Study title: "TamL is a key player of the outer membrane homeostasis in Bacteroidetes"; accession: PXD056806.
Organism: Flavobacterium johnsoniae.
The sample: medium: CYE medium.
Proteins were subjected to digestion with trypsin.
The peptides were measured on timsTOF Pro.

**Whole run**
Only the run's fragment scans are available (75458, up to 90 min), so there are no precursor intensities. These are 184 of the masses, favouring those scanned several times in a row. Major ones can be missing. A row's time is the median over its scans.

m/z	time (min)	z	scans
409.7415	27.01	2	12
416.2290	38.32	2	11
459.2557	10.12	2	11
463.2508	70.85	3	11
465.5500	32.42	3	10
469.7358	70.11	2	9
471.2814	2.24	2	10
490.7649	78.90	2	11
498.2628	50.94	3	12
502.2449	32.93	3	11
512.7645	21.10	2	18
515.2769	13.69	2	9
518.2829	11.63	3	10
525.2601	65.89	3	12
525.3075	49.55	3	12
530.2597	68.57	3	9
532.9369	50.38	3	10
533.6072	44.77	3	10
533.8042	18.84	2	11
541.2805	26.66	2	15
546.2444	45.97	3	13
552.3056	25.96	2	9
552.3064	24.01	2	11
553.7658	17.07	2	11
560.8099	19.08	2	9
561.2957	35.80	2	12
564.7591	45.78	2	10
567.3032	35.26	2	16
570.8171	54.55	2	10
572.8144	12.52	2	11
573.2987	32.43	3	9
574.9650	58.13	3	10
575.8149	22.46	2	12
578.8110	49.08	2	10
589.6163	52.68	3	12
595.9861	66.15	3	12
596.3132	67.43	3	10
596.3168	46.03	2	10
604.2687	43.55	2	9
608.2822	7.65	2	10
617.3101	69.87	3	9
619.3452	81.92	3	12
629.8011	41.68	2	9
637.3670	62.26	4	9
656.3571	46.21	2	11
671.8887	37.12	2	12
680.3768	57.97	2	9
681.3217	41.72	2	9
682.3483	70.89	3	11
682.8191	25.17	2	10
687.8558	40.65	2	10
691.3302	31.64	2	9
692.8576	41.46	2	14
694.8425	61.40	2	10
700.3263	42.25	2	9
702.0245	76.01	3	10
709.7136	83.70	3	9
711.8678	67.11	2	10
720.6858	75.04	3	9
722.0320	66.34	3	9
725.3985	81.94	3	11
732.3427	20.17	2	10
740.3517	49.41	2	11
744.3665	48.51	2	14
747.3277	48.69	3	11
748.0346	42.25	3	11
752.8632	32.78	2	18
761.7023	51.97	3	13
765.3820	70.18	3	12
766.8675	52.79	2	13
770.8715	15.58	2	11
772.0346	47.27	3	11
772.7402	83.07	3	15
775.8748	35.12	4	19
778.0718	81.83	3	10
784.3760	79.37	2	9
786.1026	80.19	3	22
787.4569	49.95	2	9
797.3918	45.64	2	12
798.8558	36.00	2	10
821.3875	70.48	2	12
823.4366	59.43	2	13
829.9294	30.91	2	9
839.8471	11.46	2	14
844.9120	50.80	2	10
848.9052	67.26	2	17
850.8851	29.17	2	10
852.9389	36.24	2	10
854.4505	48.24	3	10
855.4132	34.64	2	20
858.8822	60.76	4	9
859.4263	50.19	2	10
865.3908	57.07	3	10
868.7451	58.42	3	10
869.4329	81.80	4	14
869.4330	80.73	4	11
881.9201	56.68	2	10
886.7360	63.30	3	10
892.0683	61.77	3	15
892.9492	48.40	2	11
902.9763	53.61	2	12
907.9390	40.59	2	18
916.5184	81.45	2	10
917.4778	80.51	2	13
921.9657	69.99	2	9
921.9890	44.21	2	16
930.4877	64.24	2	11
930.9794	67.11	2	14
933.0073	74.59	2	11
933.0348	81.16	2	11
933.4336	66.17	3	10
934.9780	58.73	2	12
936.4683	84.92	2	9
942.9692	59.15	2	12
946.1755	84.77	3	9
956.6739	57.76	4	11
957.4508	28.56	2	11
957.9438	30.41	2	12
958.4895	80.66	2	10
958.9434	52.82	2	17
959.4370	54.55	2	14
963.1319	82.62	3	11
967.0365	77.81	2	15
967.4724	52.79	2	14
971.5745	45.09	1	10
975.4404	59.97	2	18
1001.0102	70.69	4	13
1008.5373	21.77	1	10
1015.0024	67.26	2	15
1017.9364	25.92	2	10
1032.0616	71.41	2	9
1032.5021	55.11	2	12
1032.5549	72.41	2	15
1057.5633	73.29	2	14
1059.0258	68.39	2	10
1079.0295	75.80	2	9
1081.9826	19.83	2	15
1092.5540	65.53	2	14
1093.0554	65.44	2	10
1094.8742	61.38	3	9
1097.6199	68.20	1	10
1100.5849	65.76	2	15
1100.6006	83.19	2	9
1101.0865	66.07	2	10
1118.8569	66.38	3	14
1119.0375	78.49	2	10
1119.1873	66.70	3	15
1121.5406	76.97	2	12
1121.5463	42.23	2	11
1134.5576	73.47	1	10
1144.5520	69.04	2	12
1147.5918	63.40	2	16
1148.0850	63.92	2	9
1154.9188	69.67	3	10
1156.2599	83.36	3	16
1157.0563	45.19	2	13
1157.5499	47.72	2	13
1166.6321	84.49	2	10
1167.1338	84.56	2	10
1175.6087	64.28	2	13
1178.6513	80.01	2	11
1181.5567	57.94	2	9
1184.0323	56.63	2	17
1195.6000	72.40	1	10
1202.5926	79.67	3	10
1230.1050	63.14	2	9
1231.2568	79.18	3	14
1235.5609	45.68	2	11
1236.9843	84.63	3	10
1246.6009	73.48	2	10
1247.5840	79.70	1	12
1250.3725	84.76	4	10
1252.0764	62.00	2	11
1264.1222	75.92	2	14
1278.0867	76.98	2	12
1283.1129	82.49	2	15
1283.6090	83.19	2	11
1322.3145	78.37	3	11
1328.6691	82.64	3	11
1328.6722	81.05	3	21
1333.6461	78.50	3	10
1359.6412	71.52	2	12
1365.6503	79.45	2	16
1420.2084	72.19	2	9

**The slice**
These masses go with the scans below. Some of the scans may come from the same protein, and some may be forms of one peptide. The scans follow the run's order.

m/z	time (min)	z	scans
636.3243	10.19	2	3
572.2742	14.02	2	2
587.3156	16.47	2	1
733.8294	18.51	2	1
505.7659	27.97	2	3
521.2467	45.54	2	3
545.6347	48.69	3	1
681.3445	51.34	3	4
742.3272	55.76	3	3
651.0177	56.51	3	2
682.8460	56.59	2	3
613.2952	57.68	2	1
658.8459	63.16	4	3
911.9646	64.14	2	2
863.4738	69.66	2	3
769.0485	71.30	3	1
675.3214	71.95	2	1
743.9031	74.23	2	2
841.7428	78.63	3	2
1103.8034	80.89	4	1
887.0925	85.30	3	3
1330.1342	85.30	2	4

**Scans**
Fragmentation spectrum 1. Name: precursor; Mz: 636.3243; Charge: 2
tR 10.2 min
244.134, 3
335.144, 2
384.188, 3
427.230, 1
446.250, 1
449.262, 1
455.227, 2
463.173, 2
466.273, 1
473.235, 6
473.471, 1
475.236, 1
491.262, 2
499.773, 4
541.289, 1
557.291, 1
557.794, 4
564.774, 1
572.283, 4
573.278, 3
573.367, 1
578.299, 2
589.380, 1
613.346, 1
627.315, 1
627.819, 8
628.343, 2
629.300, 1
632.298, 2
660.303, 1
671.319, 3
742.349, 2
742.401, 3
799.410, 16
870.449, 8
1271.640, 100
Assignment: GTDKAGEFYRK
Confidence in the match: very strong, 99%
Source protein: 3-hydroxyacyl-CoA dehydrogenase, NAD-binding (Fjoh_4753, A5FAL7)
Peak identities: 466.273 (y3), 613.346 (y4), 742.401 (y5), 799.410 (y6), 870.449 (y7), 499.773 (y8^2), 557.291 (y9^2), 473.235 (b5), 491.262 (y8-NH3^2), 384.188 (b4-H2O), 455.227 (b5-H2O), 627.315 (precursor-H2O^2), 627.819 (precursor-NH3^2), 1271.640 (precursor)

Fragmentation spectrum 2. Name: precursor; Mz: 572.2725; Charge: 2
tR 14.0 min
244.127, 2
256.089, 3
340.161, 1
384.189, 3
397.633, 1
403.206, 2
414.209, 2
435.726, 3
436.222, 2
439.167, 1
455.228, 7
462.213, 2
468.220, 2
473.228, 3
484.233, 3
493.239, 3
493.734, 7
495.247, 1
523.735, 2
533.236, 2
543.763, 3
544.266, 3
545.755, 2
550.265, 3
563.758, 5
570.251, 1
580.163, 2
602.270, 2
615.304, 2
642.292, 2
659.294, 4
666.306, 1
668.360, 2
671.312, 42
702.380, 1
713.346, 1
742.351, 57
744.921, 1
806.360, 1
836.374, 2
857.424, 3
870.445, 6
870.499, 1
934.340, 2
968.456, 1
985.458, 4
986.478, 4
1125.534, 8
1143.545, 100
Compared with scan 1, this peptide measures about 128.10 Da lighter. Shared peaks include scan 1's b5. Shifted by that mass, divided by the ion's charge: that scan's y6 to 671.312 (y5 here), y7 to 742.351 (y6 here), y8^2 to 435.726 (y7^2 here), y9^2 to 493.239 (y8^2 here).
Assignment: GTDKAGEFYR
Confidence in the match: very strong, 99%
Source protein: 3-hydroxyacyl-CoA dehydrogenase, NAD-binding (Fjoh_4753, A5FAL7)
Peak identities: 671.312 (y5), 742.351 (y6), 870.445 (y7), 435.726 (y7^2), 985.458 (y8), 493.239 (y8^2), 543.763 (y9^2), 473.228 (b5), 659.294 (b7), 806.360 (b8), 468.220 (y3-NH3), 968.456 (y8-NH3), 484.233 (y8-H2O^2), 256.089 (b3-H2O), 384.189 (b4-H2O), 455.228 (b5-H2O), 563.758 (precursor-NH3^2), 1143.545 (precursor), 244.127 (int. DK), 544.266 (y9^2 isotope)

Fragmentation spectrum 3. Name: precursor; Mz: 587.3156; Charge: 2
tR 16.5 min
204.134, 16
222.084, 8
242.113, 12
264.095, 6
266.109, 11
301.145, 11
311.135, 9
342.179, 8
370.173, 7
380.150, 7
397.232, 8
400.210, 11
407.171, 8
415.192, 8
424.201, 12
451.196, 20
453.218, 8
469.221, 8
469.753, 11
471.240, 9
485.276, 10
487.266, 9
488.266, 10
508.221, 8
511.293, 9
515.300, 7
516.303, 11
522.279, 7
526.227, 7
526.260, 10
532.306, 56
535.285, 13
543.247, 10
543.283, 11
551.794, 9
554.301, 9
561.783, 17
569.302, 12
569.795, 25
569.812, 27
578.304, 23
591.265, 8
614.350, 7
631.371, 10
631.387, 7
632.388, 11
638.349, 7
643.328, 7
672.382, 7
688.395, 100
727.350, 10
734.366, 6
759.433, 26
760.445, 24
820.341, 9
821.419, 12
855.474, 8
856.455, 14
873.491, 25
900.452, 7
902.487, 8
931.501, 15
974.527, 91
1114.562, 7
Assignment: AQTNAGVTLNGK
Confidence in the match: very strong, 99%
Source protein: SusC-like TonB-dependent receptor (Fjoh_4255, A5FC08)
Peak identities: 204.134 (y2), 532.306 (y5), 631.371 (y6), 688.395 (y7), 759.433 (y8), 873.491 (y9), 974.527 (y10), 551.794 (y11^2), 301.145 (b3), 415.192 (b4), 543.247 (b6), 856.455 (b9), 614.350 (y6-NH3), 855.474 (y9-H2O), 543.283 (y11-NH3^2), 526.227 (b6-NH3), 578.304 (precursor-H2O^2), 342.179 (int. NAGV)

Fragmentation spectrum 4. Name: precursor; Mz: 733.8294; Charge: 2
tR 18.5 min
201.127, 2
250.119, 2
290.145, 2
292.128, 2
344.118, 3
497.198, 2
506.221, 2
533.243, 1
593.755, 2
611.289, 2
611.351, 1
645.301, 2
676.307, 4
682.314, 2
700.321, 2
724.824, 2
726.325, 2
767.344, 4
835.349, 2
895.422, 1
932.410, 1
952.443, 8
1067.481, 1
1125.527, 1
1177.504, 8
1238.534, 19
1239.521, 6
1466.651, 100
Assignment: DLNGDGKFNTDDR
Confidence in the match: very strong, 99%
Source protein: SusC-like TonB-dependent receptor (Fjoh_4255, A5FC08)
Peak identities: 290.145 (y2), 506.221 (y4), 895.422 (y7), 952.443 (y8), 1067.481 (y9), 1238.534 (y11), 676.307 (y12^2), 700.321 (b7), 1177.504 (b11), 497.198 (b5-H2O), 682.314 (b7-H2O), 201.127 (a2), 724.824 (precursor-H2O^2), 1466.651 (precursor), 344.118 (int. NGDG)

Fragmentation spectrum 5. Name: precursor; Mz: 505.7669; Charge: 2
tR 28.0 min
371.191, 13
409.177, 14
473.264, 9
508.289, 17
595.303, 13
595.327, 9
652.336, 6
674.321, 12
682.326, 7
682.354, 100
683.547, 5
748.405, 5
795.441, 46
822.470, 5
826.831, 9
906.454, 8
Assignment: NTLSSYAVR
Confidence in the match: very strong, 99%
Source protein: SusC-like TonB-dependent receptor (Fjoh_4255, A5FC08)
Peak identities: 508.289 (y4), 595.327 (y5), 682.354 (y6), 795.441 (y7)

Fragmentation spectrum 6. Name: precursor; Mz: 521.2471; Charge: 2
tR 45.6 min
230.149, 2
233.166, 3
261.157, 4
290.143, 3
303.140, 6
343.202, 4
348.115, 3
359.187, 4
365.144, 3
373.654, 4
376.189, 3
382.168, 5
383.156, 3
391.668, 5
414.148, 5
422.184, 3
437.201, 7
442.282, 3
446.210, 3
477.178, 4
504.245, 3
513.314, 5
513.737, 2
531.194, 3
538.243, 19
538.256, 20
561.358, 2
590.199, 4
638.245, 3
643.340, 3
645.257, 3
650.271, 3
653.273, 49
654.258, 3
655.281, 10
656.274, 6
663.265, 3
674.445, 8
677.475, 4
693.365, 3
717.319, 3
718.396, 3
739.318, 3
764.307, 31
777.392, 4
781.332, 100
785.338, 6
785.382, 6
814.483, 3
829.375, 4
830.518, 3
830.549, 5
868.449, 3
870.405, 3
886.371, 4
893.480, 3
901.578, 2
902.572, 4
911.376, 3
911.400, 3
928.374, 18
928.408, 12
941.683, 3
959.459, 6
Assignment: LFQDTMMR
Confidence in the match: very strong, 99%
Source protein: 3-hydroxyacyl-CoA dehydrogenase, NAD-binding (Fjoh_4753, A5FAL7)
Peak identities: 437.201 (y3), 538.243 (y4), 653.273 (y5), 781.332 (y6), 928.408 (y7), 261.157 (b2), 504.245 (b4), 764.307 (y6-NH3), 382.168 (y6-H2O^2), 911.376 (y7-NH3), 233.166 (a2)

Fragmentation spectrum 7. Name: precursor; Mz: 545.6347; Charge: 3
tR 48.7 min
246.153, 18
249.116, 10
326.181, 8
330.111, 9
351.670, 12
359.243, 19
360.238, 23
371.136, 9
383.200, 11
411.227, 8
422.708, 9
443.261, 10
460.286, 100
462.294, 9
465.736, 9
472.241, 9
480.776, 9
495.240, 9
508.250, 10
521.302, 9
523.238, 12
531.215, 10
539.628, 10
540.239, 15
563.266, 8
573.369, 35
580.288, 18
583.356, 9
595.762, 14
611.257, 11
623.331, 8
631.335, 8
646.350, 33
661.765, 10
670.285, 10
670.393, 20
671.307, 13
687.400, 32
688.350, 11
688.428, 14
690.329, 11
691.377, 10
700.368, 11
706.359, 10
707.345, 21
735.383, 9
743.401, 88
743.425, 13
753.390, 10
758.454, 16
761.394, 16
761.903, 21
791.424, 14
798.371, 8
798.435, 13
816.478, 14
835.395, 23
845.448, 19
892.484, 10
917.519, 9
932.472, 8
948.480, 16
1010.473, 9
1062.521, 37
Assignment: INDKFTTGANITIAR
Confidence in the match: very strong, 99%
Source protein: SusC-like TonB-dependent receptor (Fjoh_4255, A5FC08)
Peak identities: 246.153 (y2), 359.243 (y3), 460.286 (y4), 573.369 (y5), 758.454 (y7), 761.394 (y14^2), 948.480 (b9), 1062.521 (b10), 443.261 (y4-NH3), 670.393 (y6-NH3), 798.435 (y8-NH3), 351.670 (b6-NH3^2), 465.736 (b9-H2O^2), 539.628 (precursor-H2O^3), 761.903 (y14^2 isotope)

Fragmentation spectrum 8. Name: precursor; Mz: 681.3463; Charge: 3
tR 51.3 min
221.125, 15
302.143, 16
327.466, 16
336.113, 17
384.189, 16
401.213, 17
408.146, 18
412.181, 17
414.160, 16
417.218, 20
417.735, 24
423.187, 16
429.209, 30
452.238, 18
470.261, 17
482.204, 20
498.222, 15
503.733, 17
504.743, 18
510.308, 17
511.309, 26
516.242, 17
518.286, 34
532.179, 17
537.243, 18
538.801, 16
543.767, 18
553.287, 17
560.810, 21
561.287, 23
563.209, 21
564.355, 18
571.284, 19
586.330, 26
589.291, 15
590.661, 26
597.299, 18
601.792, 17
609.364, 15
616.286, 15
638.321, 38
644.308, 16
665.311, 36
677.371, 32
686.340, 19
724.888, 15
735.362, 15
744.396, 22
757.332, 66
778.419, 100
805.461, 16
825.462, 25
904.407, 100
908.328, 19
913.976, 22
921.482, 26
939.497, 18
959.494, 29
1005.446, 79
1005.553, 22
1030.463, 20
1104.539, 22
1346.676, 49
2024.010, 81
Assignment: SGANVKPGINVTFDSSYGTK
Confidence in the match: strong, 90%
Source protein: SusC-like TonB-dependent receptor (Fjoh_4255, A5FC08)
Peak identities: 757.332 (y7), 904.407 (y8), 1005.446 (y9), 1104.539 (y10), 913.976 (y17^2), 429.209 (b5), 543.767 (y10-H2O^2), 412.181 (b5-NH3), 921.482 (b10-NH3), 560.810 (b12-H2O^2), 735.362 (b15-H2O^2), 401.213 (a5)

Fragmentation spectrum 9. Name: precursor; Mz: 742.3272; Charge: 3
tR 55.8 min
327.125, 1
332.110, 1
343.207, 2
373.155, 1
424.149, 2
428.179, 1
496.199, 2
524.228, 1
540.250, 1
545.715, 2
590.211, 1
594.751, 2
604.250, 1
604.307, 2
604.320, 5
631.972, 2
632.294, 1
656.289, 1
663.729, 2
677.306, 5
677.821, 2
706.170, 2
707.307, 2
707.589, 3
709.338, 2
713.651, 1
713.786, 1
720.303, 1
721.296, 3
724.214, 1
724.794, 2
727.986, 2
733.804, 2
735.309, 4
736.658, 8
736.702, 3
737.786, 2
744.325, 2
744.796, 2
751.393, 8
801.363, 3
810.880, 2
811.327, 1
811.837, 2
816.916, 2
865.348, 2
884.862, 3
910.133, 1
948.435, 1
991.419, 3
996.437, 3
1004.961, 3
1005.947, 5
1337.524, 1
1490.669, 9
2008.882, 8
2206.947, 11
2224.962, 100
Assignment: SEDFQQHFC[+57.0215]GTHFFNPAR
Confidence in the match: very strong, 99%
Source protein: 3-hydroxyacyl-CoA dehydrogenase, NAD-binding (Fjoh_4753, A5FAL7)
Peak identities: 343.207 (y3), 604.320 (y5), 751.393 (y6), 677.306 (y11^2), 1490.669 (y12), 2008.882 (y16), 1004.961 (y16^2), 332.110 (b3), 1337.524 (b11), 737.786 (b12^2), 811.327 (b13^2), 884.862 (b14^2), 801.363 (y13-NH3^2), 996.437 (y16-NH3^2), 590.211 (b5-NH3), 736.658 (precursor-NH3^3), 2224.962 (precursor)

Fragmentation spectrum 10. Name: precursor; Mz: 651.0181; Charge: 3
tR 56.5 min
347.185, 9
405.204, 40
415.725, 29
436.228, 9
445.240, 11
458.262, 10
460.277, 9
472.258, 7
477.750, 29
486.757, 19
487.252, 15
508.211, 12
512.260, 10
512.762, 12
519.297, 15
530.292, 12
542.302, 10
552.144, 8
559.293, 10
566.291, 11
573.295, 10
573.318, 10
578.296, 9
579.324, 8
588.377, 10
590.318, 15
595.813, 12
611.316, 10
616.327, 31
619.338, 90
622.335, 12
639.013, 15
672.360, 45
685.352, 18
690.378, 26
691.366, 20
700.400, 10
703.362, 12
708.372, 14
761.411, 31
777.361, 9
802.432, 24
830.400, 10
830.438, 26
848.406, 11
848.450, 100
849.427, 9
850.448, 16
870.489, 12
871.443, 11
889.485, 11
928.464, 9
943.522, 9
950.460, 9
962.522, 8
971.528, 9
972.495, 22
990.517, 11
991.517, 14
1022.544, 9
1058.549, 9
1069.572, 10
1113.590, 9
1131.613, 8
Assignment: KTDLTGSVSTISAATITER
Confidence in the match: very strong, 99%
Source protein: SusC-like TonB-dependent receptor (Fjoh_4255, A5FC08)
Peak identities: 405.204 (y3), 619.338 (y5), 690.378 (y6), 761.411 (y7), 848.450 (y8), 458.262 (b4), 616.327 (b6), 703.362 (b7), 802.432 (b8), 445.240 (b9^2), 990.517 (b10), 595.813 (b12^2), 672.360 (y6-H2O), 830.438 (y8-H2O), 415.725 (y8-H2O^2), 943.522 (y9-H2O), 472.258 (y9-H2O^2), 1131.613 (y11-H2O), 685.352 (b7-H2O), 871.443 (b9-H2O), 436.228 (b9-H2O^2), 972.495 (b10-H2O), 486.757 (b10-H2O^2), 487.252 (b10-NH3^2), 622.335 (b13-H2O^2), 708.372 (b15-H2O^2), 962.522 (a10)

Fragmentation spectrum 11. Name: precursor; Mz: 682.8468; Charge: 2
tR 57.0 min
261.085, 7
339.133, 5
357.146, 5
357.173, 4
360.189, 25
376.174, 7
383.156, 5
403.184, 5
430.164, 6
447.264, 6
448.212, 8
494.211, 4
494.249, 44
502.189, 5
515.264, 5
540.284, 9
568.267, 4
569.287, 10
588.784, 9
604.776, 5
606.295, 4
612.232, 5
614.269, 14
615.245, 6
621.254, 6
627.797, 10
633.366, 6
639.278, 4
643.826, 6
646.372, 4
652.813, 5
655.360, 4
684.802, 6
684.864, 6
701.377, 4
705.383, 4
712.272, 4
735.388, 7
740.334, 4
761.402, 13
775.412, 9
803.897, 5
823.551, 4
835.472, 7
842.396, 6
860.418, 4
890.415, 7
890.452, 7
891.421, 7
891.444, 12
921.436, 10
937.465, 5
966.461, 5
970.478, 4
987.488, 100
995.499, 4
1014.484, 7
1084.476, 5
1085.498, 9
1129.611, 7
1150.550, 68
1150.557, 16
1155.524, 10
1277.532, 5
Assignment: LTYPDGSWAINK
Confidence in the match: strong, 90%
Source protein: SusC-like TonB-dependent receptor (Fjoh_4255, A5FC08)
Peak identities: 775.412 (y7), 987.488 (y9), 494.249 (y9^2), 1150.550 (y10), 970.478 (y9-NH3), 360.189 (b3-H2O)

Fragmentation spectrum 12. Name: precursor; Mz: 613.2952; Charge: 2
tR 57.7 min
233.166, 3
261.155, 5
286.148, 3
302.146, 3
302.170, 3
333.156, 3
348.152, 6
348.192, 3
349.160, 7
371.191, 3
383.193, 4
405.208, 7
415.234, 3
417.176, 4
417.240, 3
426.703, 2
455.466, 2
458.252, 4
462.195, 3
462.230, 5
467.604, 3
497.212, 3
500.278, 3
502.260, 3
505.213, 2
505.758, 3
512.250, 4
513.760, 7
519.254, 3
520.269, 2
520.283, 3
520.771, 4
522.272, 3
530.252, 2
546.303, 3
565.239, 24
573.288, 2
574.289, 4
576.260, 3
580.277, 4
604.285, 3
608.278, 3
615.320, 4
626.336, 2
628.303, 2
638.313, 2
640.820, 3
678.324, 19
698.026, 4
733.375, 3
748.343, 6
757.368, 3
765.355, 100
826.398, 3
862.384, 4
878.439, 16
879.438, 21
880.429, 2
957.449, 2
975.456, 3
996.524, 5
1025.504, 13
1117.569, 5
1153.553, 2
Assignment: EAFLSLC[+57.0215]TER
Confidence in the match: very strong, 99%
Source protein: 3-hydroxyacyl-CoA dehydrogenase, NAD-binding (Fjoh_4753, A5FAL7)
Peak identities: 405.208 (y3), 565.239 (y4), 678.324 (y5), 765.355 (y6), 878.439 (y7), 1025.504 (y8), 348.152 (b3), 286.148 (y2-H2O), 604.285 (precursor-H2O^2), 348.192 (int. FLS)

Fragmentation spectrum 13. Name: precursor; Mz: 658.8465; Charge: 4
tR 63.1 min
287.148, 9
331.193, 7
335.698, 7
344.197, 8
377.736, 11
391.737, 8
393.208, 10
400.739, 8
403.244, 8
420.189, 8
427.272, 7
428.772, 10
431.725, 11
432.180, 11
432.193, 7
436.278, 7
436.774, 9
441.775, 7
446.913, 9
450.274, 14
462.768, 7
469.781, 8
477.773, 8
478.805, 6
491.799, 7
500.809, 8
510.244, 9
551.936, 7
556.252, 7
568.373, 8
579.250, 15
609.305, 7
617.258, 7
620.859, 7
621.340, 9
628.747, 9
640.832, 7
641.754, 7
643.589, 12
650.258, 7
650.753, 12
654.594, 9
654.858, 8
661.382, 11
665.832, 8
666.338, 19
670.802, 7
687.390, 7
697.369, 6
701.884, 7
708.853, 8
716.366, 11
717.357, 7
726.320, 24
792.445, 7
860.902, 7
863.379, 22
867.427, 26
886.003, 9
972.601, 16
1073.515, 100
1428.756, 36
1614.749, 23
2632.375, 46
Assignment: FRKPGTLVTSNTSGIPIHFMSEGR
Confidence in the match: strong, 90%
Source protein: 3-hydroxyacyl-CoA dehydrogenase, NAD-binding (Fjoh_4753, A5FAL7)
Peak identities: 579.250 (y5), 726.320 (y6), 863.379 (y7), 432.193 (y7^2), 1073.515 (y9), 665.832 (y12^2), 716.366 (y13^2), 867.427 (y16^2), 687.390 (b6), 344.197 (b6^2), 400.739 (b7^2), 450.274 (b8^2), 1614.749 (y15-H2O), 287.148 (b2-NH3), 391.737 (b7-H2O^2), 491.799 (b9-H2O^2), 1428.756 (b14-H2O), 654.594 (precursor-NH3^4)

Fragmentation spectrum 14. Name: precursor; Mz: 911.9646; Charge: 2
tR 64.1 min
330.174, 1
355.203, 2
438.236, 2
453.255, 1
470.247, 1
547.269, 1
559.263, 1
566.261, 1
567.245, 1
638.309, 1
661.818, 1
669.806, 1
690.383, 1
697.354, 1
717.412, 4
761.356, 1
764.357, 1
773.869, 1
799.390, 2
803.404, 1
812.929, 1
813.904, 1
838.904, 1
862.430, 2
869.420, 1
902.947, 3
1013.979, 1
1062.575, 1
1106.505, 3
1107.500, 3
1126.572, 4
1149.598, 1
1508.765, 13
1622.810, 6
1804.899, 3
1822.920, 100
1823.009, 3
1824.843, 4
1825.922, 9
Assignment: TDLTGSVSTISAATITER
Confidence in the match: weak, 60%
Source protein: SusC-like TonB-dependent receptor (Fjoh_4255, A5FC08), if the peptide is right
Peak identities: 690.383 (y6), 1062.575 (y10), 1149.598 (y11), 761.356 (b8), 862.430 (b9)

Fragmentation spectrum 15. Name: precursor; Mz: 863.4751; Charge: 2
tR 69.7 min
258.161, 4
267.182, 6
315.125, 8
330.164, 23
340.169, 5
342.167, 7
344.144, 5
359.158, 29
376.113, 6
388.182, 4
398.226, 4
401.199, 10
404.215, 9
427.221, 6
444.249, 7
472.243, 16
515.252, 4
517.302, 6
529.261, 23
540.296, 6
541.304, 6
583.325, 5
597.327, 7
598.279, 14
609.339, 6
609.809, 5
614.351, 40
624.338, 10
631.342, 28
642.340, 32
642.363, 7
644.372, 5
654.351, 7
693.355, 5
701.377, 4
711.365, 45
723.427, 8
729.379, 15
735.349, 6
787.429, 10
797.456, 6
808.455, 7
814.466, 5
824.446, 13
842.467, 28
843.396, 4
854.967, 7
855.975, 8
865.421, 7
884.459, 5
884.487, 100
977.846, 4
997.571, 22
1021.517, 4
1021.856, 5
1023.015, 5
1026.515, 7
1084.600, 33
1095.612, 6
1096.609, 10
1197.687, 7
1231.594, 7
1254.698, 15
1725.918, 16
Assignment: ITDAAGLSLPGVNIQEK
Confidence in the match: very strong, 99%
Source protein: SusC-like TonB-dependent receptor (Fjoh_4255, A5FC08)
Peak identities: 404.215 (y3), 517.302 (y4), 631.342 (y5), 787.429 (y7), 884.487 (y8), 997.571 (y9), 1084.600 (y10), 1197.687 (y11), 1254.698 (y12), 330.164 (b3), 401.199 (b4), 472.243 (b5), 529.261 (b6), 642.340 (b7), 729.379 (b8), 842.467 (b9), 1095.612 (b12), 624.338 (b7-H2O), 711.365 (b8-H2O), 824.446 (b9-H2O), 444.249 (a5), 614.351 (a7), 814.466 (a9), 854.967 (precursor-NH3^2), 359.158 (int. TDAA), 609.339 (int. PGVNIQ)

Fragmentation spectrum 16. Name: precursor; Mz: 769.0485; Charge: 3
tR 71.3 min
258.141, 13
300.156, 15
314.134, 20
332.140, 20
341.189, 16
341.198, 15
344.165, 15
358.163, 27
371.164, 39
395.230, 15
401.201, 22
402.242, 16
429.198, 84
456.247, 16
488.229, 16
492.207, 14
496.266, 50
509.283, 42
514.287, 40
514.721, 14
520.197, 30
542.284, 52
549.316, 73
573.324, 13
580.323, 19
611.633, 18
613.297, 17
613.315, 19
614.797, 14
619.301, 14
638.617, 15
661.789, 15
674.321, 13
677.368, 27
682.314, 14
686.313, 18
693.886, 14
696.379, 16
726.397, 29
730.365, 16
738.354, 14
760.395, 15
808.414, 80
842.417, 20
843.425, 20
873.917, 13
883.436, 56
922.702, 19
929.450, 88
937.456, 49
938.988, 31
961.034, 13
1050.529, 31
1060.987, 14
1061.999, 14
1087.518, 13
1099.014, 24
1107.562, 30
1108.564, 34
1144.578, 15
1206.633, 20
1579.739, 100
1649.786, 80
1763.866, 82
Assignment: not identified

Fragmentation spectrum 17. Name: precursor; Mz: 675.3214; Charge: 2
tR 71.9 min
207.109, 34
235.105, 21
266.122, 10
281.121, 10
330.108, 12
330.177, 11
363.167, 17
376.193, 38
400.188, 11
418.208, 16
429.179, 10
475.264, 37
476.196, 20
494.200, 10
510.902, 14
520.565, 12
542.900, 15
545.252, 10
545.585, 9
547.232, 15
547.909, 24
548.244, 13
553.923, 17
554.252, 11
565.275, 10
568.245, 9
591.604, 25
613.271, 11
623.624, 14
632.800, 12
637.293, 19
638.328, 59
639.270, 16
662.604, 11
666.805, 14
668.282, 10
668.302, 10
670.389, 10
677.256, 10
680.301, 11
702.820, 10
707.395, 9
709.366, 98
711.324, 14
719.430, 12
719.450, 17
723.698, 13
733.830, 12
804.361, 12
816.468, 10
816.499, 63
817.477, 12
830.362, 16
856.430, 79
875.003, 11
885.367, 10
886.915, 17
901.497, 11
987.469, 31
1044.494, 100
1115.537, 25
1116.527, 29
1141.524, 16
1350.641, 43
Assignment: SFAGMFAYVSNR
Confidence in the match: very strong, 99%
Source protein: 3-hydroxyacyl-CoA dehydrogenase, NAD-binding (Fjoh_4753, A5FAL7)
Peak identities: 376.193 (y3), 475.264 (y4), 638.328 (y5), 709.366 (y6), 856.430 (y7), 987.469 (y8), 1044.494 (y9), 1115.537 (y10), 235.105 (b2), 363.167 (b4), 494.200 (b5), 476.196 (b5-H2O), 207.109 (a2), 666.805 (precursor-NH3^2)

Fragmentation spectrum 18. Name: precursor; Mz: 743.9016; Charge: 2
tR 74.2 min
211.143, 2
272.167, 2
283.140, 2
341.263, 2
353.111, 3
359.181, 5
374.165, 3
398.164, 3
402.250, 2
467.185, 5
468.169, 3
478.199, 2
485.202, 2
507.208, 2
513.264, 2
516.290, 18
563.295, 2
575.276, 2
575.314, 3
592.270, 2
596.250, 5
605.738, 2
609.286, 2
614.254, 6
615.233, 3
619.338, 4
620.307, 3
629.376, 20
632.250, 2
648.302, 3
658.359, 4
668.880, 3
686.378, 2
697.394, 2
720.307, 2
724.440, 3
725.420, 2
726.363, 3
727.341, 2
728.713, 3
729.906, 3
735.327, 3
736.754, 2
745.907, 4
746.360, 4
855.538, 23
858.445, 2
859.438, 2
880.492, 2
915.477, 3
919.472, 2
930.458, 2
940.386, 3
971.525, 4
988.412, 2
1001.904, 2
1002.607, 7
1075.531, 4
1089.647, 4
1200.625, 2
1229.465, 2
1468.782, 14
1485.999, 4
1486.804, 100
Assignment: PGQDSFIILNNIR
Confidence in the match: very strong, 99%
Source protein: 3-hydroxyacyl-CoA dehydrogenase, NAD-binding (Fjoh_4753, A5FAL7)
Peak identities: 402.250 (y3), 516.290 (y4), 629.376 (y5), 855.538 (y7), 1002.607 (y8), 1089.647 (y9), 283.140 (b3), 398.164 (b4), 485.202 (b5), 858.445 (b8), 971.525 (b9), 725.420 (y6-NH3), 658.359 (y11-NH3^2), 686.378 (y12-H2O^2), 467.185 (b5-H2O), 468.169 (b5-NH3), 614.254 (b6-H2O), 615.233 (b6-NH3), 727.341 (b7-H2O), 1486.804 (precursor)

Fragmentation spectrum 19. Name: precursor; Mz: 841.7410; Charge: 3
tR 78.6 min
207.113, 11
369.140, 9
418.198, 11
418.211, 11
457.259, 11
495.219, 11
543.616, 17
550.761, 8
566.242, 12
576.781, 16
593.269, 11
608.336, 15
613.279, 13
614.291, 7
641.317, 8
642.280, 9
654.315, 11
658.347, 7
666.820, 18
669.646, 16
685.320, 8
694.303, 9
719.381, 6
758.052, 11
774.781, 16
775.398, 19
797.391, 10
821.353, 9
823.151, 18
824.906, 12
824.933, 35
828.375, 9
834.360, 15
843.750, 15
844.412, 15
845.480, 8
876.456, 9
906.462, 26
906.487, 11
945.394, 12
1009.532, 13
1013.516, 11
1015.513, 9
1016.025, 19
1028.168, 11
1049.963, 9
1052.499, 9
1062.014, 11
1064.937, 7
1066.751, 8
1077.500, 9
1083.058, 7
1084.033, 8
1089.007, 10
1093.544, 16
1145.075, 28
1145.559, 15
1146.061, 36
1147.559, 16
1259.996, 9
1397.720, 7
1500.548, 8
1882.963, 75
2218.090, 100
Assignment: SFAGMFAYVSNRVPEISDELYK
Confidence in the match: strong, 90%
Source protein: 3-hydroxyacyl-CoA dehydrogenase, NAD-binding (Fjoh_4753, A5FAL7)
Peak identities: 1093.544 (y9), 775.398 (y13^2), 824.933 (y14^2), 906.462 (y15^2), 1882.963 (y16), 1015.513 (y17^2), 2218.090 (y19), 1145.075 (y20^2), 694.303 (b7-H2O), 207.113 (a2)

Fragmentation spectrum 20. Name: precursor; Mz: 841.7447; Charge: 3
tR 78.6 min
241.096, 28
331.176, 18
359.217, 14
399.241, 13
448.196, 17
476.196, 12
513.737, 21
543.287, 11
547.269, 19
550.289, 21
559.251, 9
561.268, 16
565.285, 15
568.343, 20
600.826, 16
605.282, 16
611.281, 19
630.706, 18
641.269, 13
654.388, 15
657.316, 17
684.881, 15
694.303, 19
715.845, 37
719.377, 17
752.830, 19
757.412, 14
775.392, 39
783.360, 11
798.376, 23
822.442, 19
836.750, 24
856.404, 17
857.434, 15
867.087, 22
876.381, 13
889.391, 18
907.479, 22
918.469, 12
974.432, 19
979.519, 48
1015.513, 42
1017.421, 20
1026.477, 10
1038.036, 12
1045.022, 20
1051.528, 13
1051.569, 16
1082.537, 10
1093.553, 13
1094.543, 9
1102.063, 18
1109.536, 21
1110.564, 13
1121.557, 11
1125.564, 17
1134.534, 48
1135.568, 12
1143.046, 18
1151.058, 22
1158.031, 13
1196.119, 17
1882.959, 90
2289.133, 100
Same precursor as scan 19 and at about the same time. The peaks in common include scan 19's y9, y13^2, y16 and y17^2.
Assignment: SFAGMFAYVSNRVPEISDELYK
Confidence in the match: strong, 90%
Source protein: 3-hydroxyacyl-CoA dehydrogenase, NAD-binding (Fjoh_4753, A5FAL7)
Peak identities: 1093.553 (y9), 547.269 (y9^2), 775.392 (y13^2), 1882.959 (y16), 1015.513 (y17^2), 1109.536 (y19^2), 2289.133 (y20), 641.269 (b6), 974.432 (b9), 715.845 (b13^2), 476.196 (b5-H2O), 694.303 (b7-H2O), 657.316 (b12-H2O^2)

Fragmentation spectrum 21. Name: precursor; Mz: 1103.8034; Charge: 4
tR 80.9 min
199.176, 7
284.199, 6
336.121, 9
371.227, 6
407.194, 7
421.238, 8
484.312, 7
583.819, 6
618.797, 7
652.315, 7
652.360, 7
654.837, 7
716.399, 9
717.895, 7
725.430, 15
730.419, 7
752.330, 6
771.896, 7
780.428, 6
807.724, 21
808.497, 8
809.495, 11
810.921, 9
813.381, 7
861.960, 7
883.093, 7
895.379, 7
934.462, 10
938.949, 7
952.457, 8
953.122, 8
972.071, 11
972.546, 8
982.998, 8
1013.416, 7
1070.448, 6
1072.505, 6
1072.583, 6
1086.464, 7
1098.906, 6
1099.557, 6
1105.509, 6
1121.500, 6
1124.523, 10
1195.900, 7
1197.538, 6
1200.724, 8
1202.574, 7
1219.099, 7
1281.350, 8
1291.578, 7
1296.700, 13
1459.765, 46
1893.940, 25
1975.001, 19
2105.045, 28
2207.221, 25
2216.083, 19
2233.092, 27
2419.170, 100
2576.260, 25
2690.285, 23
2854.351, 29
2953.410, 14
Assignment: LILGSPLNPNYNYVYDGVWQESQAAEAATYNMLPGQAKPK selected as M+1
Confidence in the match: strong, 90%
Source protein: SusC-like TonB-dependent receptor (Fjoh_4255, A5FC08)
Peak identities: 725.430 (y7), 2105.045 (y20), 2233.092 (y21), 2419.170 (y22), 2690.285 (y25), 484.312 (b5), 808.497 (b8), 1296.700 (b12), 1459.765 (b13), 1893.940 (b17), 2216.083 (y21-NH3), 1975.001 (b18-H2O), 284.199 (int. ILG), 336.121 (int. YDG), 371.227 (int. ILGS), 407.194 (int. AATY), 809.495 (b8 isotope)

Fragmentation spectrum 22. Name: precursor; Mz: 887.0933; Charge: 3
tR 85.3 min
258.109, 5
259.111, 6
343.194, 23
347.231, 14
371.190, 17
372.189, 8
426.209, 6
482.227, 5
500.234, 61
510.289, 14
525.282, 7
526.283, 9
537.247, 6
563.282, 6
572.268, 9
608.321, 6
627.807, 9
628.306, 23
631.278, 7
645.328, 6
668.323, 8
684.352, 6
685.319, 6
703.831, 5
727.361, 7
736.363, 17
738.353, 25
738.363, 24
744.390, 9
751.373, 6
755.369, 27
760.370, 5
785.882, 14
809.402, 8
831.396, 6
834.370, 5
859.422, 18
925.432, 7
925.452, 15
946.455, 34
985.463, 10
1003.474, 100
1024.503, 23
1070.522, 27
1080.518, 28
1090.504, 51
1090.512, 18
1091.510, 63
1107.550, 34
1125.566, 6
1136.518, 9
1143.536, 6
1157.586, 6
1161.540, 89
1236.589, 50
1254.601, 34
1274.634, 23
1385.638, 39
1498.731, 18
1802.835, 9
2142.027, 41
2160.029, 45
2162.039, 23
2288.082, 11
Assignment: AEGLEPAAWVTEMLASGSDSFYTVK
Confidence in the match: very strong, 99%
Source protein: 3-hydroxyacyl-CoA dehydrogenase, NAD-binding (Fjoh_4753, A5FAL7)
Peak identities: 347.231 (y3), 510.289 (y4), 744.390 (y6), 859.422 (y7), 946.455 (y8), 1003.474 (y9), 1090.504 (y10), 1161.540 (y11), 1274.634 (y12), 2160.029 (y20), 1080.518 (y20^2), 258.109 (b3), 371.190 (b4), 500.234 (b5), 668.323 (b7), 925.432 (b9), 1024.503 (b10), 1125.566 (b11), 1254.601 (b12), 1385.638 (b13), 1498.731 (b14), 727.361 (y6-NH3), 985.463 (y9-H2O), 537.247 (y10-NH3^2), 1143.536 (y11-H2O), 572.268 (y11-H2O^2), 2142.027 (y20-H2O), 1136.518 (y21-NH3^2), 482.227 (b5-H2O), 1107.550 (b11-H2O), 1236.589 (b12-H2O), 525.282 (int. PAAWV), 1091.510 (y10 isotope)

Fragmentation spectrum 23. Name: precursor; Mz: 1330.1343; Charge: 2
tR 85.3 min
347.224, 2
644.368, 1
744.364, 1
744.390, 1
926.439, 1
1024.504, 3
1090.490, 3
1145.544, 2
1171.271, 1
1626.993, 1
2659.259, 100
Same neutral mass as scan 22, in a different charge state and at about the same time. Shared peaks include scan 22's b10, y3, y6 and y10.
Assignment: AEGLEPAAWVTEMLASGSDSFYTVK
Confidence in the match: weak, 60%
Source protein: 3-hydroxyacyl-CoA dehydrogenase, NAD-binding (Fjoh_4753, A5FAL7), if the peptide is right
Peak identities: 347.224 (y3), 744.390 (y6), 1090.490 (y10), 1024.504 (b10), 2659.259 (precursor)

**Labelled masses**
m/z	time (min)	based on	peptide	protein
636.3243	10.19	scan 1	GTDKAGEFYRK	3-hydroxyacyl-CoA dehydrogenase, NAD-binding (A5FAL7)
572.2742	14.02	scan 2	GTDKAGEFYR	3-hydroxyacyl-CoA dehydrogenase, NAD-binding (A5FAL7)
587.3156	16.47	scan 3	AQTNAGVTLNGK	SusC-like TonB-dependent receptor (A5FC08)
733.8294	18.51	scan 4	DLNGDGKFNTDDR	SusC-like TonB-dependent receptor (A5FC08)
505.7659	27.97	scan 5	NTLSSYAVR	SusC-like TonB-dependent receptor (A5FC08)
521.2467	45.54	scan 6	LFQDTMMR	3-hydroxyacyl-CoA dehydrogenase, NAD-binding (A5FAL7)
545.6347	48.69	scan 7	INDKFTTGANITIAR	SusC-like TonB-dependent receptor (A5FC08)
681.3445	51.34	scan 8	SGANVKPGINVTFDSSYGTK	SusC-like TonB-dependent receptor (A5FC08)
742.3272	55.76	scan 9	SEDFQQHFC[+57.0215]GTHFFNPAR	3-hydroxyacyl-CoA dehydrogenase, NAD-binding (A5FAL7)
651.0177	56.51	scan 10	KTDLTGSVSTISAATITER	SusC-like TonB-dependent receptor (A5FC08)
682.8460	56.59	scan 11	LTYPDGSWAINK	SusC-like TonB-dependent receptor (A5FC08)
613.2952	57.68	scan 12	EAFLSLC[+57.0215]TER	3-hydroxyacyl-CoA dehydrogenase, NAD-binding (A5FAL7)
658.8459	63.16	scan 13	FRKPGTLVTSNTSGIPIHFMSEGR	3-hydroxyacyl-CoA dehydrogenase, NAD-binding (A5FAL7)
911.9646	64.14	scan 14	TDLTGSVSTISAATITER (uncertain)	SusC-like TonB-dependent receptor (A5FC08), if the peptide is right
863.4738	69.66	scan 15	ITDAAGLSLPGVNIQEK	SusC-like TonB-dependent receptor (A5FC08)
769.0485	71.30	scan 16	unknown	-
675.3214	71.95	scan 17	SFAGMFAYVSNR	3-hydroxyacyl-CoA dehydrogenase, NAD-binding (A5FAL7)
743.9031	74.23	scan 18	PGQDSFIILNNIR	3-hydroxyacyl-CoA dehydrogenase, NAD-binding (A5FAL7)
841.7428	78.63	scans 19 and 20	SFAGMFAYVSNRVPEISDELYK	3-hydroxyacyl-CoA dehydrogenase, NAD-binding (A5FAL7)
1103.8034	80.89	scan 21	LILGSPLNPNYNYVYDGVWQESQAAEAATYNMLPGQAKPK selected as M+1	SusC-like TonB-dependent receptor (A5FC08)
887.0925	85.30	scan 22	AEGLEPAAWVTEMLASGSDSFYTVK	3-hydroxyacyl-CoA dehydrogenase, NAD-binding (A5FAL7)
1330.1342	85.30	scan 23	AEGLEPAAWVTEMLASGSDSFYTVK (uncertain)	3-hydroxyacyl-CoA dehydrogenase, NAD-binding (A5FAL7), if the peptide is right

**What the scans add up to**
- Scans 1, 2, 6, 9, 12, 13, 17, 18, 19, 20 and 22: 10 peptides of 3-hydroxyacyl-CoA dehydrogenase, NAD-binding (Fjoh_4753, A5FAL7). These scans cover residues 125-166, 353-385, 418-442, 460-472, 562-569 and 769-778 of its 796 residues. Scan 23 may belong here too.
- Scans 3, 4, 5, 7, 8, 10, 11, 15 and 21: 9 peptides of SusC-like TonB-dependent receptor (Fjoh_4255, A5FC08). These scans cover residues 40-56, 125-143, 237-256, 372-386, 430-441, 498-509, 589-597 and 809-861 of its 1034 residues. Scan 14 may belong here too.